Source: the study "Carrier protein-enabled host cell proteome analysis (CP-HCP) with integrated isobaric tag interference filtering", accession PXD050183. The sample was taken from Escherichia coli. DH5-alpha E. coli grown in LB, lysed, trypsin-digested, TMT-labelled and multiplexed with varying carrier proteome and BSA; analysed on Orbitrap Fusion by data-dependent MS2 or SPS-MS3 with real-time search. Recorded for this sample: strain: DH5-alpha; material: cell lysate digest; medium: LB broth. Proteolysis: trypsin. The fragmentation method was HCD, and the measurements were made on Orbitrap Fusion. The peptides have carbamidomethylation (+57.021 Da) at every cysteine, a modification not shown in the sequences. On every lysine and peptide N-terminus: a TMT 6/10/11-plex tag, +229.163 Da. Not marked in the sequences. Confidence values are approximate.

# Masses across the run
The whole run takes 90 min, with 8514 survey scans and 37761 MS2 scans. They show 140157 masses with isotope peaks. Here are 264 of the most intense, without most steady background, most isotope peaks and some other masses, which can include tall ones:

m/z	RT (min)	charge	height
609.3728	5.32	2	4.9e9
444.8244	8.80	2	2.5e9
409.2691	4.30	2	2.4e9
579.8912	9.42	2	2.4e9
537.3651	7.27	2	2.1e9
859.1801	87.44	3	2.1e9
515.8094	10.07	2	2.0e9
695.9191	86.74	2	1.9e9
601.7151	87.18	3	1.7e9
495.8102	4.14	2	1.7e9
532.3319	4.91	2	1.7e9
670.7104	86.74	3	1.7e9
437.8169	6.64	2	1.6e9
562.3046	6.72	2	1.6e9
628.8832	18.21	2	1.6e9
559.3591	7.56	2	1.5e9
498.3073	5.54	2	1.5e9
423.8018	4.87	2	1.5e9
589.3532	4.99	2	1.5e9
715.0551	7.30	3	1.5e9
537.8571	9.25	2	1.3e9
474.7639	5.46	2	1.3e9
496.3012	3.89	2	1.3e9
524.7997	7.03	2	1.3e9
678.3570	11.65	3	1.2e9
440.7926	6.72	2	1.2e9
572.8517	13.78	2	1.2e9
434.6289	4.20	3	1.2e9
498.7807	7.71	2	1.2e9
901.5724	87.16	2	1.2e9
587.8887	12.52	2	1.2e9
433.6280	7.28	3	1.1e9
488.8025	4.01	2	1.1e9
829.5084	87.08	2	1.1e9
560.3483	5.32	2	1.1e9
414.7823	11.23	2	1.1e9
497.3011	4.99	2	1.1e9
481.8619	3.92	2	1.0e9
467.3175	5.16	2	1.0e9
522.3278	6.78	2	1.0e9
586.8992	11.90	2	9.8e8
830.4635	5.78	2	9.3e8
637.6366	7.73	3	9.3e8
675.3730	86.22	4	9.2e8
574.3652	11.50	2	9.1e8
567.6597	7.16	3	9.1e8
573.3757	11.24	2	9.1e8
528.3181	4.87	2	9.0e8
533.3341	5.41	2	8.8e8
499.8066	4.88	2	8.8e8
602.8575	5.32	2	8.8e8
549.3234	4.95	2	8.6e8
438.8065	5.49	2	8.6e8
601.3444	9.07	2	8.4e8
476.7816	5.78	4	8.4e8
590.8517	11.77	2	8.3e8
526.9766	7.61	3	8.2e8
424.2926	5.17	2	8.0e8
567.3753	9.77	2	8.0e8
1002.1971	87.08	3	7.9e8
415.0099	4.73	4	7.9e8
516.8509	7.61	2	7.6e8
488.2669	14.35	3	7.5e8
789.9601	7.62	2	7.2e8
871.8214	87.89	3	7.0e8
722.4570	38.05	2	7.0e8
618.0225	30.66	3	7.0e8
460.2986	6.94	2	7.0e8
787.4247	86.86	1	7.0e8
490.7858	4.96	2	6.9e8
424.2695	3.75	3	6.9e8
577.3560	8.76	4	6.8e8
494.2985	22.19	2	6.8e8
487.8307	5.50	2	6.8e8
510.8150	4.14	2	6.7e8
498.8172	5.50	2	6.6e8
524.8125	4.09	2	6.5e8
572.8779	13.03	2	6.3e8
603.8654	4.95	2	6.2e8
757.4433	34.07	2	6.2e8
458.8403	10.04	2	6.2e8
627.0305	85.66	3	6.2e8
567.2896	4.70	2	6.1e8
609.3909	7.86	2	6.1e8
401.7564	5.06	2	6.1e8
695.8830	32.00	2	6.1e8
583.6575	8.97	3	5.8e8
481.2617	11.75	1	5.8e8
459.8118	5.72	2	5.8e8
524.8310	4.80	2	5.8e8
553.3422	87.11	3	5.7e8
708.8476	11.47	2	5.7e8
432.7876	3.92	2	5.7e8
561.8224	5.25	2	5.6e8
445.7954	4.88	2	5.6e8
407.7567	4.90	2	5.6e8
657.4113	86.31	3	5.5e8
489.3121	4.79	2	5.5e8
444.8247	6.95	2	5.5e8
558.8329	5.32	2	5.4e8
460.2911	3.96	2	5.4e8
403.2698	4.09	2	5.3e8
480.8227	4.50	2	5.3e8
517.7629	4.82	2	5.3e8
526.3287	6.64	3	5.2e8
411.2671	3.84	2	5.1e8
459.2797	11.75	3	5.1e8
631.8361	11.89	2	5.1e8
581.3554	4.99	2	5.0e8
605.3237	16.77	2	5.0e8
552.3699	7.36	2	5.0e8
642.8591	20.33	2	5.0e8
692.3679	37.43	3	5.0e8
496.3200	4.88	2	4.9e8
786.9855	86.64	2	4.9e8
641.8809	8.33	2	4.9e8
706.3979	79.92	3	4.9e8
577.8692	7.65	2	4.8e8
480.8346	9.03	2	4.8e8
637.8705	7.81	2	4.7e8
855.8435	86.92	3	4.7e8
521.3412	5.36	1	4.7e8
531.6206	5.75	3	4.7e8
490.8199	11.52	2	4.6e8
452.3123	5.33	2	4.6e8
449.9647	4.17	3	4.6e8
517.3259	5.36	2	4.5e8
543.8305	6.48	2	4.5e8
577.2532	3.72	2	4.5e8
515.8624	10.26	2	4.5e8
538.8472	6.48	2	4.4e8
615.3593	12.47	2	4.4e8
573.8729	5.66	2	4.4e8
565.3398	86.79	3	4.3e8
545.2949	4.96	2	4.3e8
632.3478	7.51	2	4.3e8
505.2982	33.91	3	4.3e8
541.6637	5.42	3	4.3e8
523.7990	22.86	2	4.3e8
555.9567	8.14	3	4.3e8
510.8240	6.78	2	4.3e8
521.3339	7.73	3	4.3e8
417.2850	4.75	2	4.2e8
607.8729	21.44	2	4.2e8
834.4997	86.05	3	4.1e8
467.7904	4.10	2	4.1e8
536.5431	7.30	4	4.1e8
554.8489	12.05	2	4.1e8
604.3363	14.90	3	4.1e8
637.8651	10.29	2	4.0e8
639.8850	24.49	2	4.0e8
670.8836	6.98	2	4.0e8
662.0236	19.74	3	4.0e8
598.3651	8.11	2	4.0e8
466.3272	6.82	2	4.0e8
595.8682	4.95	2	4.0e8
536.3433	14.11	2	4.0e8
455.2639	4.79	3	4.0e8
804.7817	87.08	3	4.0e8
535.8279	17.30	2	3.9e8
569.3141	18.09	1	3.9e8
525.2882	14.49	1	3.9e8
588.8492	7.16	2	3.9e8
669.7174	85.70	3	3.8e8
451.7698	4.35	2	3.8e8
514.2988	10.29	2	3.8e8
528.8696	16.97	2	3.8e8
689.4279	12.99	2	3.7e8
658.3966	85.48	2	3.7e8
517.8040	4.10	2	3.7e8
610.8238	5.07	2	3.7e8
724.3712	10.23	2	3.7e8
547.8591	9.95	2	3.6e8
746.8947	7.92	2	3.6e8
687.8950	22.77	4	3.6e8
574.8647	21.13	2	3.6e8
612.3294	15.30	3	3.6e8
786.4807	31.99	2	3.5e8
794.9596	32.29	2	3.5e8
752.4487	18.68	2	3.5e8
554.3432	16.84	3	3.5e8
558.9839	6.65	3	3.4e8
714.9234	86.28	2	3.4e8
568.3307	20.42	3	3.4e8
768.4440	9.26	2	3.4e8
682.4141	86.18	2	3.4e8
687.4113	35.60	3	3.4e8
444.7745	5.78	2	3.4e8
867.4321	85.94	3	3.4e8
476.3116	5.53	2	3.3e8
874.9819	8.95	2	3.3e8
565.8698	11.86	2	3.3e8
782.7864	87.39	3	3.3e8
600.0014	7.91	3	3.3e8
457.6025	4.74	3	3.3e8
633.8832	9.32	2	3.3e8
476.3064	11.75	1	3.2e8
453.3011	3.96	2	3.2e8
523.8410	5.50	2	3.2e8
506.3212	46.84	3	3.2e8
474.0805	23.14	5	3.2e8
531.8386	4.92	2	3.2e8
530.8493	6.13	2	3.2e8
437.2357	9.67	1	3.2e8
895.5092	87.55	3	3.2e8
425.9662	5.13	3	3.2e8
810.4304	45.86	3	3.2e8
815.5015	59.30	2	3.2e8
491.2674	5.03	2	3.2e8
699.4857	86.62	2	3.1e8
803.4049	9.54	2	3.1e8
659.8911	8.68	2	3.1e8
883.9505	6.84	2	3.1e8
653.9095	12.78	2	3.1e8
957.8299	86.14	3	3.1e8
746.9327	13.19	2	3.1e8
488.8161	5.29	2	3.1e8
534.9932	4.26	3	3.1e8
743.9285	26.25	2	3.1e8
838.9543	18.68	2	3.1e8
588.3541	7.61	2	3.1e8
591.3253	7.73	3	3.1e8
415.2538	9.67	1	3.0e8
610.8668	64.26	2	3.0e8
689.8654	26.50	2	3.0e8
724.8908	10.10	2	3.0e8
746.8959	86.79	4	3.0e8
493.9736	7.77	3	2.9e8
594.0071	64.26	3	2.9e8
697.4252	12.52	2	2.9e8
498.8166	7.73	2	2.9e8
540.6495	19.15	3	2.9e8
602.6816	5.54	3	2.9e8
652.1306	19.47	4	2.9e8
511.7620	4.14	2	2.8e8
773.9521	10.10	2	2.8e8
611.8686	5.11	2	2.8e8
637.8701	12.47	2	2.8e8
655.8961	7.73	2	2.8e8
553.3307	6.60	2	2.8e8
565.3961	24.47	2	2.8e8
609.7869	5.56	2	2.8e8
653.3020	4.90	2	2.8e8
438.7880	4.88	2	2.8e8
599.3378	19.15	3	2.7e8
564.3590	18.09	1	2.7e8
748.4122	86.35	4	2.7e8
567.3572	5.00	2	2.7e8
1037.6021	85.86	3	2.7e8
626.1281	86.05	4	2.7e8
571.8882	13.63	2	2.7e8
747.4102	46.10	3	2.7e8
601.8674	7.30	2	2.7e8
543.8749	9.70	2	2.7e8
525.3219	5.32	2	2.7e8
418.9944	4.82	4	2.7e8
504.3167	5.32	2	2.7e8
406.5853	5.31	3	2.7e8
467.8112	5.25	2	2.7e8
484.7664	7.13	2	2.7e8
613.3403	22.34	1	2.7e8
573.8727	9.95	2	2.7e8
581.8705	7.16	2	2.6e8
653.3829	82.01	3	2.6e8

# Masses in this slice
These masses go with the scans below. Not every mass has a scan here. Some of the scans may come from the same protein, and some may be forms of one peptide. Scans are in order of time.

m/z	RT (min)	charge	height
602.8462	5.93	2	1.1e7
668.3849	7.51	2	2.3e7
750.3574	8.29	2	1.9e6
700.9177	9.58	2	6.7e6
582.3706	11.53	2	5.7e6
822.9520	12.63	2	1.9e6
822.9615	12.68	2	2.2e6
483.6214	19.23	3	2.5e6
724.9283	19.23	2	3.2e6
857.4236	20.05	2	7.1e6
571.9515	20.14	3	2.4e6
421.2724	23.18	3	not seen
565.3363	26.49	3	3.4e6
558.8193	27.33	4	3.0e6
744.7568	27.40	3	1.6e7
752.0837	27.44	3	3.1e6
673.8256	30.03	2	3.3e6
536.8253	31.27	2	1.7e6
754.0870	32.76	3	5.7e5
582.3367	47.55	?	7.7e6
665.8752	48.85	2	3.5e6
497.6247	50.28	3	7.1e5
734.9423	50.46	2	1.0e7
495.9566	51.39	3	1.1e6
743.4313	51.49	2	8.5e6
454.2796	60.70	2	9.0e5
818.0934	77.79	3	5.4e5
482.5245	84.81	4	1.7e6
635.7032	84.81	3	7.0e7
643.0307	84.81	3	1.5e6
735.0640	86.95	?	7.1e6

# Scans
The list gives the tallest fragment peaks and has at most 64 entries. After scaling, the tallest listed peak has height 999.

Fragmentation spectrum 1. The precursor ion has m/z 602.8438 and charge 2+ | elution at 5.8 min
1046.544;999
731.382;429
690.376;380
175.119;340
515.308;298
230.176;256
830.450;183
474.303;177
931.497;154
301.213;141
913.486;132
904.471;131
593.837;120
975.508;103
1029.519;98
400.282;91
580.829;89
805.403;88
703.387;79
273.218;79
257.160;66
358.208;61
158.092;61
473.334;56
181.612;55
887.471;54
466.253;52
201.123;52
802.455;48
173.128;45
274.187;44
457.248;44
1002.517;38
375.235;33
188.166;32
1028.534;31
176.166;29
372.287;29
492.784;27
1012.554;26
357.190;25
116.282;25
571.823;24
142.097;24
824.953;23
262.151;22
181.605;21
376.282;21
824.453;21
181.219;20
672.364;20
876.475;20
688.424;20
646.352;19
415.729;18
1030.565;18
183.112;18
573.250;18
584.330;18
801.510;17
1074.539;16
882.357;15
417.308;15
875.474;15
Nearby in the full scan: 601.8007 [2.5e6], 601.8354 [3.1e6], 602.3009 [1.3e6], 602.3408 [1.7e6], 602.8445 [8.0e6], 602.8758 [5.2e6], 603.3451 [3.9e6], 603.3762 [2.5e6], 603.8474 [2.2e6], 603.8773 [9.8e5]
Best hit: AVDSEVTVR
Probability correct: 0.99
Labelled peaks:
mz,ion
158.092,y1-NH3
173.128,internal VT-CO
175.119,y1
183.112,internal VT-H2O
201.123,internal VT
257.160,y2-NH3
274.187,y2
301.213,b1
358.208,y3-NH3
372.287,a2
375.235,y3
400.282,b2
474.303,y4
515.308,b3
584.330,b4-H2O
593.837,precursor-H2O²⁺
672.364,y6-H2O
690.376,y6
703.387,a5
731.382,b5
802.455,a6
805.403,y7
830.450,b6
904.471,y8
913.486,b7-H2O
931.497,b7
1012.554,b8-H2O
1030.565,b8

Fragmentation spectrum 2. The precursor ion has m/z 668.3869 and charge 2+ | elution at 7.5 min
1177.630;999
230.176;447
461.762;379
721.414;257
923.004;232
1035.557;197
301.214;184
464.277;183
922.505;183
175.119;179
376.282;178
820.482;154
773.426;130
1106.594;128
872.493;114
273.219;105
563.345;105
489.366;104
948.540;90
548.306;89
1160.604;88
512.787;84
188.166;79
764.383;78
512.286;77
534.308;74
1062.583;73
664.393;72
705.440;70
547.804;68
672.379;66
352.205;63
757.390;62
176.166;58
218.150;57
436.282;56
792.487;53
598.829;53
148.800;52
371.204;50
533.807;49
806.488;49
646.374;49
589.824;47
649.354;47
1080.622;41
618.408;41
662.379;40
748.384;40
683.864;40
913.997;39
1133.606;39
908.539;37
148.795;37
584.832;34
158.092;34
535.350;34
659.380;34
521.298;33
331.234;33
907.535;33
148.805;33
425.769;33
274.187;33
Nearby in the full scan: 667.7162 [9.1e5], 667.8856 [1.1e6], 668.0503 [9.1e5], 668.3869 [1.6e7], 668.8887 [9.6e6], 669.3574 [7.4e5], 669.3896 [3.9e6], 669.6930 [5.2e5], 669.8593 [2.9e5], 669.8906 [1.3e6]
Best hit: AYVTGVQNVR
Probability correct: 0.99
Labelled peaks:
mz,ion
158.092,y1-NH3
175.119,y1
274.187,y2
371.204,y3-NH3
436.282,a2
464.277,b2
535.350,a3
563.345,b3
646.374,b4-H2O
659.380,precursor-H2O²⁺
664.393,b4
672.379,y6
721.414,b5
773.426,y7
792.487,a6
820.482,b6
872.493,y8
948.540,b7
1035.557,y9
1062.583,b8

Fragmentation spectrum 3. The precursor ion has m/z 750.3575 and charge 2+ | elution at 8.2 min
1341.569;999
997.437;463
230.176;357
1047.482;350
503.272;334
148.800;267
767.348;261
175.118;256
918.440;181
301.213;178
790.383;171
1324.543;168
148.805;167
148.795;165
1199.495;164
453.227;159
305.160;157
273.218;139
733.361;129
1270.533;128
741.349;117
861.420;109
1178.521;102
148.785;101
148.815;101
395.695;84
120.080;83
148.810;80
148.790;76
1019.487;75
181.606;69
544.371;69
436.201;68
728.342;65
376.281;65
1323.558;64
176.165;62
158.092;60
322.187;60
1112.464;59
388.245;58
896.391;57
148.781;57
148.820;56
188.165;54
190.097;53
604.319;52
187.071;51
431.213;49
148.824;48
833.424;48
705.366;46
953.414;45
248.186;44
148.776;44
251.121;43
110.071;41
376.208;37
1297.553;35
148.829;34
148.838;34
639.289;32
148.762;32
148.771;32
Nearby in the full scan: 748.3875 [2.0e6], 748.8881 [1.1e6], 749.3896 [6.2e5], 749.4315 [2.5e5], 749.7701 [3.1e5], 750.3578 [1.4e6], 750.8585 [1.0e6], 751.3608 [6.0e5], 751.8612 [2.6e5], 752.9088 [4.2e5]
Best hit: ASDTEGAGEMFR
Probability correct: 0.99
Labelled peaks:
mz,ion
120.080,immonium F
158.092,y1-NH3
175.118,y1
187.071,internal EG
301.213,b1
305.160,y2-NH3
322.187,y2
388.245,b2
436.201,y3-NH3
453.227,y3
503.272,b3
604.319,b4
639.289,y5
705.366,a5
733.361,b5
741.349,precursor-H2O²⁺
767.348,y7
790.383,b6
833.424,a7
861.420,b7
896.391,y8
918.440,b8
997.437,y9
1019.487,a9
1047.482,b9
1112.464,y10
1178.521,b10
1199.495,y11

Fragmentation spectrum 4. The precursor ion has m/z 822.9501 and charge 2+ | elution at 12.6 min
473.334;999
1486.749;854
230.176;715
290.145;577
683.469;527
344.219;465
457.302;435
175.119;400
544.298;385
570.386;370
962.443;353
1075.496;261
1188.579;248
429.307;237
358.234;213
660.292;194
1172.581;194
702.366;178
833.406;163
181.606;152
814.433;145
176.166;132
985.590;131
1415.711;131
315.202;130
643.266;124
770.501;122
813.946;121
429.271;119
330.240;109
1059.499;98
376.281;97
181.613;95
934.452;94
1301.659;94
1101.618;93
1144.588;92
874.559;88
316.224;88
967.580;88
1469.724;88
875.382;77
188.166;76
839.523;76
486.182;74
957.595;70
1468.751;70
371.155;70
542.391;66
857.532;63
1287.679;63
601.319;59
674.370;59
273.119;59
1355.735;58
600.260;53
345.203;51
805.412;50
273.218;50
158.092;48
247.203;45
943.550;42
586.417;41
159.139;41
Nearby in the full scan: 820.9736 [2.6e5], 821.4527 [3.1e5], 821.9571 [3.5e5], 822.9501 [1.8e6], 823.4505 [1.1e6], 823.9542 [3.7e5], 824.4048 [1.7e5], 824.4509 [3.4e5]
Best hit: NIILSSQPGTDDR
Probability correct: 0.99
Labelled peaks:
mz,ion
158.092,y1-NH3
175.119,y1
273.119,y2-NH3
290.145,y2
316.224,a1
344.219,b1
371.155,internal PGTD
429.307,a2
457.302,b2
486.182,internal PGTDD
542.391,a3
570.386,b3
643.266,y6-NH3
660.292,y6
683.469,b4
770.501,b5
813.946,precursor-H2O²⁺
814.433,precursor-NH3²⁺
839.523,b6-H2O
857.532,b6
875.382,y8
957.595,a7
967.580,b7-H2O
985.590,b7
1075.496,y10
1188.579,y11
1301.659,y12
1355.735,b11

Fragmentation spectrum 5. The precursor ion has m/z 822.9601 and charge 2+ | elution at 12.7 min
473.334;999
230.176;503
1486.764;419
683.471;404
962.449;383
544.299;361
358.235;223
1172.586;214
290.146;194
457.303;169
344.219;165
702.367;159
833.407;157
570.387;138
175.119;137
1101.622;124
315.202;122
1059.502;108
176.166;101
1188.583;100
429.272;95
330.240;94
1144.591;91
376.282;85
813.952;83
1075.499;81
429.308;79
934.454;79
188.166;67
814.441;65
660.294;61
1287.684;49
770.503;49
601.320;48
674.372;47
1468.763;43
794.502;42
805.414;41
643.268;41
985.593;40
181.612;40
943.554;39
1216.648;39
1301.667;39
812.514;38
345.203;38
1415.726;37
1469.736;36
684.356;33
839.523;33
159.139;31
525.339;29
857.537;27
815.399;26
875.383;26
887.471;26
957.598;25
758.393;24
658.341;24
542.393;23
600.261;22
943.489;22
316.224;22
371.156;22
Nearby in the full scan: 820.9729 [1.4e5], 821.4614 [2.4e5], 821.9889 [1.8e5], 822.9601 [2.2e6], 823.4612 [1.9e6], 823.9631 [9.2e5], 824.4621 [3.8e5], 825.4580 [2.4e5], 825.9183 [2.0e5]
The same precursor as scan 4 and at about the same time. The peaks in common include scan 4's b7, y1, y2, y6, y8, y10, y11 and y12.
Best hit: NIILSSQPGTDDR
Probability correct: 0.90
Labelled peaks:
mz,ion
175.119,y1
290.146,y2
316.224,a1
344.219,b1
371.156,internal PGTD
429.308,a2
457.303,b2
542.393,a3
570.387,b3
643.268,y6-NH3
660.294,y6
683.471,b4
770.503,b5
813.952,precursor-H2O²⁺
814.441,precursor-NH3²⁺
839.523,b6-H2O
857.537,b6
875.383,y8
957.598,a7
985.593,b7
1075.499,y10
1188.583,y11
1301.667,y12
Likely interfering peptide: QADGTMEPLPK [z=2] - b4 601.320, b5 702.367, y5 812.514, b6 833.407, y6 943.554, b7 962.449, b8 1059.502, y8 1101.622, b9 1172.586, y9 1216.648, y10 1287.684

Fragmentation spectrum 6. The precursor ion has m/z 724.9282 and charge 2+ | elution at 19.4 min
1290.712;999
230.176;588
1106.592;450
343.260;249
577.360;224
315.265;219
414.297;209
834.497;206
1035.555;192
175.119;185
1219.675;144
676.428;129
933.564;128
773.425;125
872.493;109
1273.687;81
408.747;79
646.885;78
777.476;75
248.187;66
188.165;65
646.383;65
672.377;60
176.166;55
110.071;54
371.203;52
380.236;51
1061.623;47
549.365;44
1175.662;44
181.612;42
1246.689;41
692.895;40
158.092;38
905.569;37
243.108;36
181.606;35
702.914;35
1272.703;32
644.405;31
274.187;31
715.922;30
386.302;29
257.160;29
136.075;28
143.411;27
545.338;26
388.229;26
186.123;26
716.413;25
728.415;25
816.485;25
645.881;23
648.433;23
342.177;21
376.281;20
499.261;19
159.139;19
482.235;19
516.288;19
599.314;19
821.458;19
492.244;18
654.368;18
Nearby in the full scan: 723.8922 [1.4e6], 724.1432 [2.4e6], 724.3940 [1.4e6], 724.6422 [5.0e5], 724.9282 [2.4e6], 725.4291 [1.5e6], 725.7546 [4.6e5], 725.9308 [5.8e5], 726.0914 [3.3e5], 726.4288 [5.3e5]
Compared with scan 2, this peptide measures about 113.08 Da heavier. Recurring here: scan 2's y1, y2, y6, y7, y8 and y9. Moved by the same mass: scan 2's b2 to 577.360 (b3 here), b3 to 676.428 (b4 here), b4 to 777.476 (b5 here), b5 to 834.497 (b6 here), b6 to 933.564 (b7 here).
Best hit: IAYVTGVQNVR
Probability correct: 0.99
Labelled peaks:
mz,ion
136.075,immonium Y
158.092,y1-NH3
175.119,y1
243.108,internal QN
257.160,y2-NH3
274.187,y2
315.265,a1
342.177,internal VQN
343.260,b1
371.203,y3-NH3
386.302,a2
388.229,y3
414.297,b2
499.261,y4-NH3
516.288,y4
549.365,a3
577.360,b3
672.377,y6
676.428,b4
715.922,precursor-H2O²⁺
716.413,precursor-NH3²⁺
773.425,y7
777.476,b5
816.485,b6-H2O
834.497,b6
872.493,y8
905.569,a7
933.564,b7
1035.555,y9
1061.623,b8
1106.592,y10
1175.662,b9

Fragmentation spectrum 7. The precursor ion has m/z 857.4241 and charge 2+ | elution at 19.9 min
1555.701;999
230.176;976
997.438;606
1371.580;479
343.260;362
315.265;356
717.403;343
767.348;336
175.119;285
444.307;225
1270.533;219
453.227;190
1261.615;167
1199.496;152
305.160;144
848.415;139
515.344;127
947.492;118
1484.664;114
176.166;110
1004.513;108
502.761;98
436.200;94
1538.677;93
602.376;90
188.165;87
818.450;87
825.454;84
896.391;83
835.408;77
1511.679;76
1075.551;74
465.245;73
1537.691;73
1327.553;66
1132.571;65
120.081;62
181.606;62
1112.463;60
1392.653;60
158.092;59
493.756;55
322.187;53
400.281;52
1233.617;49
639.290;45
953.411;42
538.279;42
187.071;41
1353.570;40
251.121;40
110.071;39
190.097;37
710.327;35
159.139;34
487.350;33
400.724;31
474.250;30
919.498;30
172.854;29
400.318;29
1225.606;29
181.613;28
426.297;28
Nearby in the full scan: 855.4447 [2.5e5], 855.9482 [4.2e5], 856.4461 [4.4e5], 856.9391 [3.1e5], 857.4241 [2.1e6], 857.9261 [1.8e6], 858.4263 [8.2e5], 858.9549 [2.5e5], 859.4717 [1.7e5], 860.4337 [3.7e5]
Compared with scan 3, the neutral mass is about 214.13 Da heavier. The peaks in common include that scan's y2, y3, y5, y7, y8, y9, y10 and y11. Shifted by that mass: scan 3's b1 to 515.344 (b3 here), b2 to 602.376 (b4 here), b3 to 717.403 (b5 here), b4 to 818.450 (b6 here), b5 to 947.492 (b7 here).
Best hit: ITASDTEGAGEMFR
Probability correct: 0.99
Labelled peaks:
mz,ion
120.081,immonium F
158.092,y1-NH3
175.119,y1
187.071,internal EG
305.160,y2-NH3
315.265,a1
322.187,y2
343.260,b1
426.297,b2-H2O
436.200,y3-NH3
444.307,b2
453.227,y3
487.350,a3
515.344,b3
602.376,b4
639.290,y5
710.327,y6
717.403,b5
767.348,y7
818.450,b6
848.415,precursor-H2O²⁺
896.391,y8
919.498,a7
947.492,b7
997.438,y9
1004.513,b8
1075.551,b9
1112.463,y10
1132.571,b10
1199.496,y11
1233.617,a11
1261.615,b11
1270.533,y12
1353.570,y13-H2O
1371.580,y13
1392.653,b12

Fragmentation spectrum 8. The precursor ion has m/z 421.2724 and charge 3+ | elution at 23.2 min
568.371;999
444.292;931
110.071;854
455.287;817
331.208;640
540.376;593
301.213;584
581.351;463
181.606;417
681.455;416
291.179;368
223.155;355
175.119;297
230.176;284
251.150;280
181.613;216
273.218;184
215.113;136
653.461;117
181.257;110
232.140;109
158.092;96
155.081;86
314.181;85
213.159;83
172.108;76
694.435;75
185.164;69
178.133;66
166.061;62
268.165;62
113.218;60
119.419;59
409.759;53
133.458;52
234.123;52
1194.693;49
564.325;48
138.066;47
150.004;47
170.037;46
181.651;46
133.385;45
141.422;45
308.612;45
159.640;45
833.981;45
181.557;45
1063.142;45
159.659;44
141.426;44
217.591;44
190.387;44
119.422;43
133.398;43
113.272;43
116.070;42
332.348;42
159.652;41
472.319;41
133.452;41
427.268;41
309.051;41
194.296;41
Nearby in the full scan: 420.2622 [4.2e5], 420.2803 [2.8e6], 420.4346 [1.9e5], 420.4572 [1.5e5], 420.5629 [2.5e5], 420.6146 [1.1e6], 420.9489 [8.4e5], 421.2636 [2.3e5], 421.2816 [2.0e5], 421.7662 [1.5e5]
Best hit: APGLLHIVGR
Probability correct: 0.99
Labelled peaks:
mz,ion
110.071,immonium H
155.081,internal PG
158.092,y1-NH3
175.119,y1
185.164,internal IV-CO
213.159,internal IV
215.113,y2-NH3
223.155,internal LH-CO
232.140,y2
251.150,internal LH
268.165,internal PGL
291.179,y5²⁺
314.181,y3-NH3
331.208,y3
409.759,b6²⁺
427.268,y4-NH3
444.292,y4
564.325,y5-NH3
581.351,y5
681.455,b5
694.435,y6

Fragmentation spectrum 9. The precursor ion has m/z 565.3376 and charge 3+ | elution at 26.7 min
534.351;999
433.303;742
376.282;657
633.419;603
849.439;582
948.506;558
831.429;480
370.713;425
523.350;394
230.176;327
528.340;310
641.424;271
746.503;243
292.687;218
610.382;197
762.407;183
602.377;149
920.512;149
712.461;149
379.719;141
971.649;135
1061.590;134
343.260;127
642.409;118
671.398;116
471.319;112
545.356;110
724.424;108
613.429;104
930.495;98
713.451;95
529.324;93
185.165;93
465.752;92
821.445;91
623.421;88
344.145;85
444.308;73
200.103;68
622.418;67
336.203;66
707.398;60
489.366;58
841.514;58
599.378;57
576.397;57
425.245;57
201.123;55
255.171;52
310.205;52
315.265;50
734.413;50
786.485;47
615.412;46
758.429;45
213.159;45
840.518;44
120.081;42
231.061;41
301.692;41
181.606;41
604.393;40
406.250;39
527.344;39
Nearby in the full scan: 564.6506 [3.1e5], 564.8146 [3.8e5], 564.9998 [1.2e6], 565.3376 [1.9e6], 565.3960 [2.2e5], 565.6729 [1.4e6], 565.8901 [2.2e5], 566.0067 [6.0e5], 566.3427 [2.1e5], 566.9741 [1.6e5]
Best hit: LTTGCSVIVTGK
Probability correct: 0.99
Labelled peaks:
mz,ion
315.265,a1
343.260,b1
376.282,y1
433.303,y2
444.308,b2
527.344,b3-H2O
534.351,y3
545.356,b3
602.377,b4
615.412,y4-H2O
633.419,y4
734.413,a5
746.503,y5
762.407,b5
821.445,a6
831.429,b6-H2O
849.439,b6
920.512,a7
930.495,b7-H2O
948.506,b7
1061.590,b8

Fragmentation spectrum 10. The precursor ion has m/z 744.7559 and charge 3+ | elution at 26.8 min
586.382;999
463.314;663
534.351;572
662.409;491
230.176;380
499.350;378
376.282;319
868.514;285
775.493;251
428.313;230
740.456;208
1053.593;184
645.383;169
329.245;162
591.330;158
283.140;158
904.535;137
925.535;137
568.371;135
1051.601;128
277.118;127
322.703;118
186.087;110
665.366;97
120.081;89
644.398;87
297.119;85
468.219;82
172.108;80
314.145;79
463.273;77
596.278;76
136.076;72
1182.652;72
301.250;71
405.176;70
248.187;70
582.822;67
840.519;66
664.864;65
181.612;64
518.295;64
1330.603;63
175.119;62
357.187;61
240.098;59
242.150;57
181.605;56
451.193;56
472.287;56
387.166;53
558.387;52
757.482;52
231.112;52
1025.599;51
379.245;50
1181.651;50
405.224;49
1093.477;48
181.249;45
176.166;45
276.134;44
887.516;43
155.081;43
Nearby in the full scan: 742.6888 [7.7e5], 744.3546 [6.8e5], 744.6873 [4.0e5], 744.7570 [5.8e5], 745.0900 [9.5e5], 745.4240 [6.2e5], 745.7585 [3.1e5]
Best hit: VVASPGQGQQFEIQASK
Probability correct: 0.99
Labelled peaks:
mz,ion
120.081,immonium F
155.081,internal PG
186.087,internal GQ
242.150,internal IQ
276.134,internal QF
277.118,internal FE
283.140,internal PGQ
301.250,a1
314.145,internal QGQ
322.703,y4-H2O²⁺
329.245,b1
376.282,y1
379.245,y5-H2O²⁺
428.313,b2
463.314,y2
499.350,b3
534.351,y3
558.387,a4
568.371,b4-H2O
586.382,b4
644.398,y4-H2O
645.383,y4-NH3
662.409,y4
740.456,b6
757.482,y5-H2O
775.493,y5
840.519,a7
868.514,b7
887.516,y6-NH3
904.535,y6
925.535,b8
1025.599,a9
1051.601,y7
1053.593,b9
1181.651,b10
1182.652,b10 M+1

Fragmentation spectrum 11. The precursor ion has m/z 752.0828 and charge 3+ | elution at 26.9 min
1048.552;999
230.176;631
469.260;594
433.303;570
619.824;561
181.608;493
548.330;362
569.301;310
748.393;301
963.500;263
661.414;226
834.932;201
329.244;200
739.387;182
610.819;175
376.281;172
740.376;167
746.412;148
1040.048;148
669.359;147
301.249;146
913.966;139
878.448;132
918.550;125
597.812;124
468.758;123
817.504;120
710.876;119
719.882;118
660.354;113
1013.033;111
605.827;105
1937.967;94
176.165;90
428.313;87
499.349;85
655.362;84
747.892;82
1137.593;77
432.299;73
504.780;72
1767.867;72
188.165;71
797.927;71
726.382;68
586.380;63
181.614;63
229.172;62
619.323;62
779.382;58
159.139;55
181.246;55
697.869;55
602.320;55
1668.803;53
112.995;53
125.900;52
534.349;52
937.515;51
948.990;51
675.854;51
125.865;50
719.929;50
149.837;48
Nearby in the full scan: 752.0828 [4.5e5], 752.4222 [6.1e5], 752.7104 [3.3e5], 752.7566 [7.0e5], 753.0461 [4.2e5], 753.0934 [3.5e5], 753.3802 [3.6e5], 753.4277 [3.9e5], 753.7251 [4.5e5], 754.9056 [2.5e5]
Best hit: VVASPGQGQQFEIQASK with a sodium ion in place of a proton (+21.982 Da); the site is not settled
Probability correct: 0.40
Labelled peaks:
mz,ion
301.249,a1
329.244,b1
376.281,y1
428.313,b2
499.349,b3
534.349,y3
586.380,b4
746.412,precursor-NH3³⁺
834.932,y13²⁺
878.448,y14²⁺
913.966,y15²⁺
963.500,y16²⁺

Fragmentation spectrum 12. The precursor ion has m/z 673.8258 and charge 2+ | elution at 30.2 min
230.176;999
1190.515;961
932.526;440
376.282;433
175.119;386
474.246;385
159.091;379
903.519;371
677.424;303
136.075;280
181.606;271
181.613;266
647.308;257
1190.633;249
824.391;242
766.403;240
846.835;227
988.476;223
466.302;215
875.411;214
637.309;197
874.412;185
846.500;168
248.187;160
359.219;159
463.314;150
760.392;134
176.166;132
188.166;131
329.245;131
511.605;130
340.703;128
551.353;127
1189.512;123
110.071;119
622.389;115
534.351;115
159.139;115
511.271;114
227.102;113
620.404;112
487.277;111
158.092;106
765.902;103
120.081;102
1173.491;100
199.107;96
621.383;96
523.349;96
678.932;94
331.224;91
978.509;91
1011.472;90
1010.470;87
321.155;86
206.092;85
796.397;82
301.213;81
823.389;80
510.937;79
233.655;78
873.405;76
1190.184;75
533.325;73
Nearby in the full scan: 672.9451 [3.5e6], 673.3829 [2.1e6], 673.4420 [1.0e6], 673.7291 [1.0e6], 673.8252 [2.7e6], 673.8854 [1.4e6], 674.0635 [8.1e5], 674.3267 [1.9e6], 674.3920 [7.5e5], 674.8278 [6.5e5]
Best hit: EDYWWYR
Probability correct: 0.95
Labelled peaks:
mz,ion
136.075,immonium Y
158.092,y1-NH3
159.091,immonium W
175.119,y1
321.155,y2-NH3
331.224,a1
359.219,b1
474.246,b2
637.309,b3
823.389,b4
873.405,y5

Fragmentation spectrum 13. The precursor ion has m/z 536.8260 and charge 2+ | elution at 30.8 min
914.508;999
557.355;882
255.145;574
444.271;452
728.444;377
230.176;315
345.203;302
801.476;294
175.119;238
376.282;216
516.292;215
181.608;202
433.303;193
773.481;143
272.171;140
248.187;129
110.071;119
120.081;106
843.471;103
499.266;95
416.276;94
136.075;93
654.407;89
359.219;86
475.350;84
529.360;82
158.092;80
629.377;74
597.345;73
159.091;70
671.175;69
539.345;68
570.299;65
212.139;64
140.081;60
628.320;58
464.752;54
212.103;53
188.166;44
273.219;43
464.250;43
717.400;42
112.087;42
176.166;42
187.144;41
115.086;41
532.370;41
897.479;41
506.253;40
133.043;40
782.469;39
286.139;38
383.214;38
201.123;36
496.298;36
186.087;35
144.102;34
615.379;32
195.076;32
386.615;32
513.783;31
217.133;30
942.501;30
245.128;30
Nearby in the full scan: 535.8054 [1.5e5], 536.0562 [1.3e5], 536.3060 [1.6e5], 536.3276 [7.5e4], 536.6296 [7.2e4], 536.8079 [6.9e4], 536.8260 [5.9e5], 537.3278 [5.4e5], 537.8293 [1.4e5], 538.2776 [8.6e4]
Best hit: DVIPFPR
Probability correct: 0.80
Labelled peaks:
mz,ion
112.087,immonium R-NH3
120.081,immonium F
158.092,y1-NH3
175.119,y1
217.133,internal PF-CO
245.128,internal PF
255.145,y2-NH3
272.171,y2
345.203,b1
416.276,a2
444.271,b2
499.266,y4-NH3
516.292,y4
529.360,a3
539.345,b3-H2O
557.355,b3
629.377,y5
654.407,b4
728.444,y6
773.481,a5
801.476,b5

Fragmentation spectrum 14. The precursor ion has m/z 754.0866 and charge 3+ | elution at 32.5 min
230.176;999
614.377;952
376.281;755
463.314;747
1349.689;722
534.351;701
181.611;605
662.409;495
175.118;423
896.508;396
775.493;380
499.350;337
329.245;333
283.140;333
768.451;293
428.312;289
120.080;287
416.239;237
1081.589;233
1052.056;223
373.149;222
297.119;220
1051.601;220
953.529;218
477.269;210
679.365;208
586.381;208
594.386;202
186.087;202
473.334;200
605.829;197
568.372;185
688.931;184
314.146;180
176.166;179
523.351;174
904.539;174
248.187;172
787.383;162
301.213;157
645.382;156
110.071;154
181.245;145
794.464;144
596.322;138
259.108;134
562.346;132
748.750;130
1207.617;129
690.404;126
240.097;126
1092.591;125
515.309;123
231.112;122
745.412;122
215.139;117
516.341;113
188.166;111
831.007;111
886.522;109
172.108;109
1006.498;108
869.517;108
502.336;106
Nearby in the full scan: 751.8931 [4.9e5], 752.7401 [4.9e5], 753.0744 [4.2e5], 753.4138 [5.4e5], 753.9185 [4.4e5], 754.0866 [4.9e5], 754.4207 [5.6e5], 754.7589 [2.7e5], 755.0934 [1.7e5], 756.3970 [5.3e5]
Relative to scan 10, the neutral mass is about 27.99 Da heavier. The peaks in common include scan 10's b3, y1, y2, y3, y4, y5, y6 and y7. Moved by the same mass: that scan's b4 to 614.377, b6 to 768.451, b7 to 896.508, b8 to 953.529, b9 to 1081.589.
Best hit: VVAS[+27.9949]PGQGQQFEIQASK
Probability correct: 0.65
Labelled peaks:
mz,ion
120.080,immonium F
329.245,b1
376.281,y1
428.312,b2
463.314,y2
499.350,b3
516.341,y3-H2O
534.351,y3
586.381,a4
614.377,b4
645.382,y4-NH3
662.409,y4
768.451,b6
775.493,y5
886.522,y6-H2O
896.508,b7
904.539,y6
953.529,b8
1051.601,y7
1081.589,b9

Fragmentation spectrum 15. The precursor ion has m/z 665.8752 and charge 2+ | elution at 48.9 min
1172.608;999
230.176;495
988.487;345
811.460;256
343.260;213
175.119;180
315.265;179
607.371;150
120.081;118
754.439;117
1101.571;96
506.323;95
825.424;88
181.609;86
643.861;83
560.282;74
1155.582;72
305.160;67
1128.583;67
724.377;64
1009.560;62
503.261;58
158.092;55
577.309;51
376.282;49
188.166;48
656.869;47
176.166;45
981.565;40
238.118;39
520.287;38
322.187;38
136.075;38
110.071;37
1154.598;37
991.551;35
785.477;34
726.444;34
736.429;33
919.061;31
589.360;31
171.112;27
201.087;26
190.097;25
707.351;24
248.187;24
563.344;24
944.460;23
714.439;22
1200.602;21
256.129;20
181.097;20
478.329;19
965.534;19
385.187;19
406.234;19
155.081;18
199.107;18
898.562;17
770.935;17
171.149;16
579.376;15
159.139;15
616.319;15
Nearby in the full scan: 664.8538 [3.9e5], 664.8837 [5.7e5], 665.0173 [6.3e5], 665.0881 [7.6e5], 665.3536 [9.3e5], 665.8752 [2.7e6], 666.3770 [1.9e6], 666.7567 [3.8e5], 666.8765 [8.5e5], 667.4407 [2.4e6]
Best hit: IYTFGPTFR
Probability correct: 0.99
Labelled peaks:
mz,ion
120.081,immonium F
136.075,immonium Y
155.081,internal GP
158.092,y1-NH3
171.112,internal PT-CO
175.119,y1
181.097,internal PT-H2O
199.107,internal PT
238.118,internal GPT-H2O
256.129,internal GPT
305.160,y2-NH3
322.187,y2
503.261,y4-NH3
520.287,y4
560.282,y5-NH3
577.309,y5
589.360,b3-H2O
607.371,b3
656.869,precursor-H2O²⁺
707.351,y6-NH3
724.377,y6
736.429,b4-H2O
754.439,b4
811.460,b5
825.424,y7
981.565,a7
988.487,y8
991.551,b7-H2O
1009.560,b7

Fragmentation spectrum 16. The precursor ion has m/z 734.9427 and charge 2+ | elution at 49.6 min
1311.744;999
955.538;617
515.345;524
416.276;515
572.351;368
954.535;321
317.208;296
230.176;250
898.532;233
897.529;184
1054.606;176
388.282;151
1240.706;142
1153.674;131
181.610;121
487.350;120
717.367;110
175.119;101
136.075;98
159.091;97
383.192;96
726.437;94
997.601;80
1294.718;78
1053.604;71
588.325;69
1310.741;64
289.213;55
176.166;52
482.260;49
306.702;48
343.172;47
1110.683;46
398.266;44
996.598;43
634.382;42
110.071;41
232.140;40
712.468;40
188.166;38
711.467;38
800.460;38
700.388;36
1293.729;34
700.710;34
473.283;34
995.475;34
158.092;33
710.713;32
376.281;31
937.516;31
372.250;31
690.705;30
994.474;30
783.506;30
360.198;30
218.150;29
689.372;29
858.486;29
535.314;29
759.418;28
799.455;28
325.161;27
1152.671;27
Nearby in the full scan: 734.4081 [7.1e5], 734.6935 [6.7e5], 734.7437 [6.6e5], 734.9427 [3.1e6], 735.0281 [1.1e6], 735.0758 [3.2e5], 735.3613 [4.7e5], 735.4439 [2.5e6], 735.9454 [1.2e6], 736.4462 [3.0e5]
Best hit: SVVPVADVLQGR
Probability correct: 0.99
Labelled peaks:
mz,ion
158.092,y1-NH3
175.119,y1
232.140,y2
343.172,y3-NH3
360.198,y3
383.192,internal PVAD
473.283,y4
482.260,internal PVADV
572.351,y5
711.467,b5
897.529,b7
937.516,y9-NH3
954.535,y9
996.598,b8
1053.604,y10
1152.671,y11

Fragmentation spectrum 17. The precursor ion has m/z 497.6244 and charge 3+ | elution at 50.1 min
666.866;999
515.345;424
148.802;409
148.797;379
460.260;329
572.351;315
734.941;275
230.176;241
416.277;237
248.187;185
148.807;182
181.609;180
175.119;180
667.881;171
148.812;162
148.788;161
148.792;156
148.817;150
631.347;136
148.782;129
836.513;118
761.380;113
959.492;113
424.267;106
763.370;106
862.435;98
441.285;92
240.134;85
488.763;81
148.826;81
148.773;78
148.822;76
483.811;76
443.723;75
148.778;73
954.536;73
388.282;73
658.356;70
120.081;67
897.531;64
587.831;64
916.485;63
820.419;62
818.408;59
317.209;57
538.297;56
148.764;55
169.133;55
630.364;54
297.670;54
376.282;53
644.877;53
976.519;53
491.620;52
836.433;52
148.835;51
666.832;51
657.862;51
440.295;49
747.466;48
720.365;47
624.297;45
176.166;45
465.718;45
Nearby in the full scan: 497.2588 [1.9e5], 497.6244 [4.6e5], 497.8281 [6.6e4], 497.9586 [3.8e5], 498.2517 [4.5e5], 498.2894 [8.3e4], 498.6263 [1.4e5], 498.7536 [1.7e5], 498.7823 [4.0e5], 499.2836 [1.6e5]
Best hit: SVVPVADVLQGR, carrying a sodium ion in place of a proton (+21.982 Da) at an undetermined site
Probability correct: 0.40
Labelled peaks:
mz,ion
175.119,y1
488.763,y9²⁺
491.620,precursor-H2O³⁺
515.345,b3
538.297,y10²⁺
572.351,y5
587.831,y11²⁺
763.370,y7-NH3
862.435,y8-NH3
959.492,y9-NH3
976.519,y9

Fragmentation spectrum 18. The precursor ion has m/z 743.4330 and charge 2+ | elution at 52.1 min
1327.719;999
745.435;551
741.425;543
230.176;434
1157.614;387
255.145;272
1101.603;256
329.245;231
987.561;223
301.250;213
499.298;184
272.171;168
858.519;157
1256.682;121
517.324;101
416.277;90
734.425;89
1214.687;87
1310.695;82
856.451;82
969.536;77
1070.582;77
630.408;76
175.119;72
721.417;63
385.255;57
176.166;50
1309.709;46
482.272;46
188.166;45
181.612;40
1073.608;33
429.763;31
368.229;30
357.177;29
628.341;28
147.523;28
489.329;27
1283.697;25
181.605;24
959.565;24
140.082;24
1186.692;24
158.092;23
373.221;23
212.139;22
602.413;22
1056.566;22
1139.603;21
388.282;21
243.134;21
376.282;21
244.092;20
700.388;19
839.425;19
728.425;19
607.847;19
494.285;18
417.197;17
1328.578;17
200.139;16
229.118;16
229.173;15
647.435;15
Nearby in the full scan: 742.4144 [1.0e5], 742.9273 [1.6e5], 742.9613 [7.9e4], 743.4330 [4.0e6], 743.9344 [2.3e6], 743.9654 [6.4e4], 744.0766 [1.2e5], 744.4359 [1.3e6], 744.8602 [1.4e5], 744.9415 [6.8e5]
Best hit: VSTLDLENLPR
Probability correct: 0.99
Labelled peaks:
mz,ion
158.092,y1-NH3
175.119,y1
229.118,internal LD
243.134,internal LE
244.092,internal EN
255.145,y2-NH3
272.171,y2
357.177,internal LEN
368.229,y3-NH3
385.255,y3
416.277,b2
417.197,internal STLD
482.272,y4-NH3
489.329,a3
499.298,y4
517.324,b3
628.341,y5
630.408,b4
734.425,precursor-H2O²⁺
741.425,y6
745.435,b5
839.425,y7-NH3
856.451,y7
858.519,b6
959.565,a7
969.536,y8
987.561,b7
1070.582,y9
1073.608,a8
1101.603,b8
1139.603,y10-H2O
1157.614,y10
1186.692,a9
1214.687,b9

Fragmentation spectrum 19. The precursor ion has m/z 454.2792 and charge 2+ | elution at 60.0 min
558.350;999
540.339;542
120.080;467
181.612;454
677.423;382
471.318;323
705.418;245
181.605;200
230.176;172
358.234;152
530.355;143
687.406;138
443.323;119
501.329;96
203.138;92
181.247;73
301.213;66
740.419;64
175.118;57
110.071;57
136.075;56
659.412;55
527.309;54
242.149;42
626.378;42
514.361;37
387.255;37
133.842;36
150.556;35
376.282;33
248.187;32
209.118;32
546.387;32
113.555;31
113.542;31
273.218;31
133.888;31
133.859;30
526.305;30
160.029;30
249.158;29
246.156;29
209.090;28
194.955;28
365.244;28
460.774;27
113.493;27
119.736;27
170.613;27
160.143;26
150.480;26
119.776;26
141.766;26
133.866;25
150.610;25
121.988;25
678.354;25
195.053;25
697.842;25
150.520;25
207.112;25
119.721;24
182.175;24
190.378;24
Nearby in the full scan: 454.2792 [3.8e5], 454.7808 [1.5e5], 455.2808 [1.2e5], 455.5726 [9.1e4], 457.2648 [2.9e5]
Best hit: AGISFLA
Probability correct: 0.80
Labelled peaks:
mz,ion
120.080,immonium F
203.138,y2
273.218,a1
301.213,b1
358.234,b2
443.323,a3
471.318,b3
530.355,a4
540.339,b4-H2O
558.350,b4
677.423,a5
687.406,b5-H2O
705.418,b5

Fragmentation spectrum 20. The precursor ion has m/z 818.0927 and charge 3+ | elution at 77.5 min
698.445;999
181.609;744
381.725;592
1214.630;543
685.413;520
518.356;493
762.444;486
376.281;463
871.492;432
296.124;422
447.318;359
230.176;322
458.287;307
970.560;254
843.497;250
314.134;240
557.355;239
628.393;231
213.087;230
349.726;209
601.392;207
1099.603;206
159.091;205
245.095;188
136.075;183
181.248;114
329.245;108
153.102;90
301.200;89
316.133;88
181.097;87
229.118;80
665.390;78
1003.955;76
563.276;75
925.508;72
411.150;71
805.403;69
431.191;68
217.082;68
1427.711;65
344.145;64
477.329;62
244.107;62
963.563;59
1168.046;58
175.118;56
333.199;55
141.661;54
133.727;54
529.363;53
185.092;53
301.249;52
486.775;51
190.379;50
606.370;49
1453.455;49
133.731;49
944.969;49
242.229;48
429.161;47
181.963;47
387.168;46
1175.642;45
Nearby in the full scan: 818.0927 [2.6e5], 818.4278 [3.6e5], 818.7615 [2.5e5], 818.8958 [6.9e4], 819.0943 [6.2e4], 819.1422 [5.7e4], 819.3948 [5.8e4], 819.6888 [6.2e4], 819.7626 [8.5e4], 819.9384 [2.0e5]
Best hit: VEVAGWVEDPDTYPM[+15.9949]AAK
Probability correct: 0.99
Labelled peaks:
mz,ion
136.075,immonium Y
159.091,immonium W
185.092,internal DP-CO
213.087,internal DP
217.082,internal DT
229.118,internal EV
244.107,internal GW
245.095,internal PM[+15.9949]
301.200,y4-CH4SO²⁺
301.249,a1
316.133,internal PM[+15.9949]A
329.245,b1
333.199,y4²⁺
349.726,y5-CH4SO²⁺
376.281,y1
381.725,y5²⁺
447.318,y2
458.287,b2
518.356,y3
529.363,a3
557.355,b3
601.392,y4-CH4SO
628.393,b4
665.390,y4
685.413,b5
698.445,y5-CH4SO
762.444,y5
843.497,a6
871.492,b6
925.508,y6
970.560,b7
1099.603,b8
1214.630,b9

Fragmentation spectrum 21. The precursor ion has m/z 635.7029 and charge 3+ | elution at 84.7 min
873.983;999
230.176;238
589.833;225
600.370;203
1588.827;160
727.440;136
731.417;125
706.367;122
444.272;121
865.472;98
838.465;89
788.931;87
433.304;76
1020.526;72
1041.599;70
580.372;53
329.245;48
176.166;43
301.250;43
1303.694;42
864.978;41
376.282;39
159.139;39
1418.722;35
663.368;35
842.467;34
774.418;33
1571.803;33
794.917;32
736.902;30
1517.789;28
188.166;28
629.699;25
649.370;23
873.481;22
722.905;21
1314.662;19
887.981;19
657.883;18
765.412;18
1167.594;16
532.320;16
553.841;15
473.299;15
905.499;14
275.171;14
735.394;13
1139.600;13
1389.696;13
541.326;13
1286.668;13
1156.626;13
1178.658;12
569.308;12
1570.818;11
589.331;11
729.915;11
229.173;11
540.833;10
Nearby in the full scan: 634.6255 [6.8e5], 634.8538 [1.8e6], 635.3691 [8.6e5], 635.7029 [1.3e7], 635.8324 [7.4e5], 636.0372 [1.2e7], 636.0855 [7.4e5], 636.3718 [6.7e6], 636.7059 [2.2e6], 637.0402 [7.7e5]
Best hit: VDFDKDFFGK
Probability correct: 0.99
Labelled peaks:
mz,ion
301.250,a1
329.245,b1
376.282,y1
433.304,y2
444.272,b2
532.320,b5²⁺
580.372,y3
589.833,b6²⁺
600.370,y6²⁺
629.699,precursor-H2O³⁺
649.370,y7-NH3²⁺
657.883,y7²⁺
663.368,b7²⁺
706.367,b4
722.905,y8-NH3²⁺
727.440,y4
731.417,y8²⁺
735.394,internal DFDK
736.902,b8²⁺
765.412,b9²⁺
788.931,y9²⁺
842.467,y5
1178.658,b6

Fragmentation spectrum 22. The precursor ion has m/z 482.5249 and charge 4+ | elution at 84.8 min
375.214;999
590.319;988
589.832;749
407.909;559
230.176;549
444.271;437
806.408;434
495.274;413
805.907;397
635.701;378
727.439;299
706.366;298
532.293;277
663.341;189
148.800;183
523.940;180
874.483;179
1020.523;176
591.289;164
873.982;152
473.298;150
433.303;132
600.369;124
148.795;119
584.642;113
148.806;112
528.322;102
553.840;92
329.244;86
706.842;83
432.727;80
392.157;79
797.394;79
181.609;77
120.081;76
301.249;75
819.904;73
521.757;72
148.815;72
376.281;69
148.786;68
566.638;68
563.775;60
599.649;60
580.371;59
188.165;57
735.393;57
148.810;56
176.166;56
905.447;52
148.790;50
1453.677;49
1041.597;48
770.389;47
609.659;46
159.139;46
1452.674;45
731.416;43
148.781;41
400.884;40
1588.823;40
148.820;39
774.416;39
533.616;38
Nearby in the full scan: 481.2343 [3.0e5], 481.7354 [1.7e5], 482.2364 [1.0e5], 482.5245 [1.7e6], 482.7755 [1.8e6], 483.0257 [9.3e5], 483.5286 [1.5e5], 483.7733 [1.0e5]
Compared with scan 21, the neutral mass is about 21.98 Da heavier. The peaks in common include that scan's b1, b2, b4, y1, y2, y3 and y4.
Best hit: VDFDKDFFGK + a sodium ion in place of a proton (+21.982 Da) (site open)
Probability correct: 0.90
Labelled peaks:
mz,ion
120.081,immonium F
301.249,a1
329.244,b1
376.281,y1
407.909,y6³⁺
432.727,y5²⁺
433.303,y2
444.271,b2
495.274,y8³⁺
533.616,y9³⁺
580.371,y3
706.366,b4
727.439,y4
735.393,internal DFDK

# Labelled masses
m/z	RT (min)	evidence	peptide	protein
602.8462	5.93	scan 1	AVDSEVTVR	asnS
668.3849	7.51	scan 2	AYVTGVQNVR	asnS
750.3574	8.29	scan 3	ASDTEGAGEMFR	asnS
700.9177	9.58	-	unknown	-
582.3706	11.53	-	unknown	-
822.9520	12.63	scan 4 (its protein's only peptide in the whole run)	NIILSSQPGTDDR	folA (rests on one peptide)
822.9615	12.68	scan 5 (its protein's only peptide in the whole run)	NIILSSQPGTDDR	folA (rests on one peptide)
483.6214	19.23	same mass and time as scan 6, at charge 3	IAYVTGVQNVR	asnS
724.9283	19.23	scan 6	IAYVTGVQNVR	asnS
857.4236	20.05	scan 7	ITASDTEGAGEMFR	asnS
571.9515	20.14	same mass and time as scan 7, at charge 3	ITASDTEGAGEMFR	asnS
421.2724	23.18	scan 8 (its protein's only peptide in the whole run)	APGLLHIVGR	tilS (rests on one peptide)
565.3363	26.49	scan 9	LTTGCSVIVTGK	asnS
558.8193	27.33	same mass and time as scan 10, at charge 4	VVASPGQGQQFEIQASK	asnS
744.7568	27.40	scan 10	VVASPGQGQQFEIQASK	asnS
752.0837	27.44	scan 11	VVASPGQGQQFEIQASK with a sodium ion in place of a proton (+21.982 Da); the site is not settled (only a guess)	asnS, if the peptide is right
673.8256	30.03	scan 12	EDYWWYR	asnS
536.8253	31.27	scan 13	DVIPFPR (uncertain)	asnS, if the peptide is right
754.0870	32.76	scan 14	VVAS[+27.9949]PGQGQQFEIQASK (uncertain)	asnS, if the peptide is right
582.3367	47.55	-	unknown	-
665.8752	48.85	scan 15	IYTFGPTFR	asnS
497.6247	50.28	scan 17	SVVPVADVLQGR with a sodium ion in place of a proton (+21.982 Da) (unlocalised) (only a guess)	asnS, if the peptide is right
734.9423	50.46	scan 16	SVVPVADVLQGR	asnS
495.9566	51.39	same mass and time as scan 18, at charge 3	VSTLDLENLPR	asnS
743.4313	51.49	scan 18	VSTLDLENLPR	asnS
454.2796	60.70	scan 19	AGISFLA (uncertain)	asnS, if the peptide is right
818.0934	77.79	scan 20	VEVAGWVEDPDTYPM[+15.9949]AAK	asnS
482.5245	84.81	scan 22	VDFDKDFFGK and a sodium ion in place of a proton (+21.982 Da), position not fixed by the fragments	asnS
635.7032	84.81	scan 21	VDFDKDFFGK	asnS
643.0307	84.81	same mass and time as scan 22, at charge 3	VDFDKDFFGK and a sodium ion in place of a proton (+21.982 Da), position not fixed by the fragments	asnS
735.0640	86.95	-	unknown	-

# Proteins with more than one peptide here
- Scans 1, 2, 3, 6, 7, 9, 10, 12, 15, 16, 18, 20, 21 and 22: 13 peptides of Asparagine--tRNA ligase (asnS, P0A8M0). These scans cover residues 2-13, 15-23, 68-114, 165-189, 195-204, 226-234, 415-421 and 442-452 of its 466 residues. Scans 11, 13, 14, 17 and 19 may belong here too.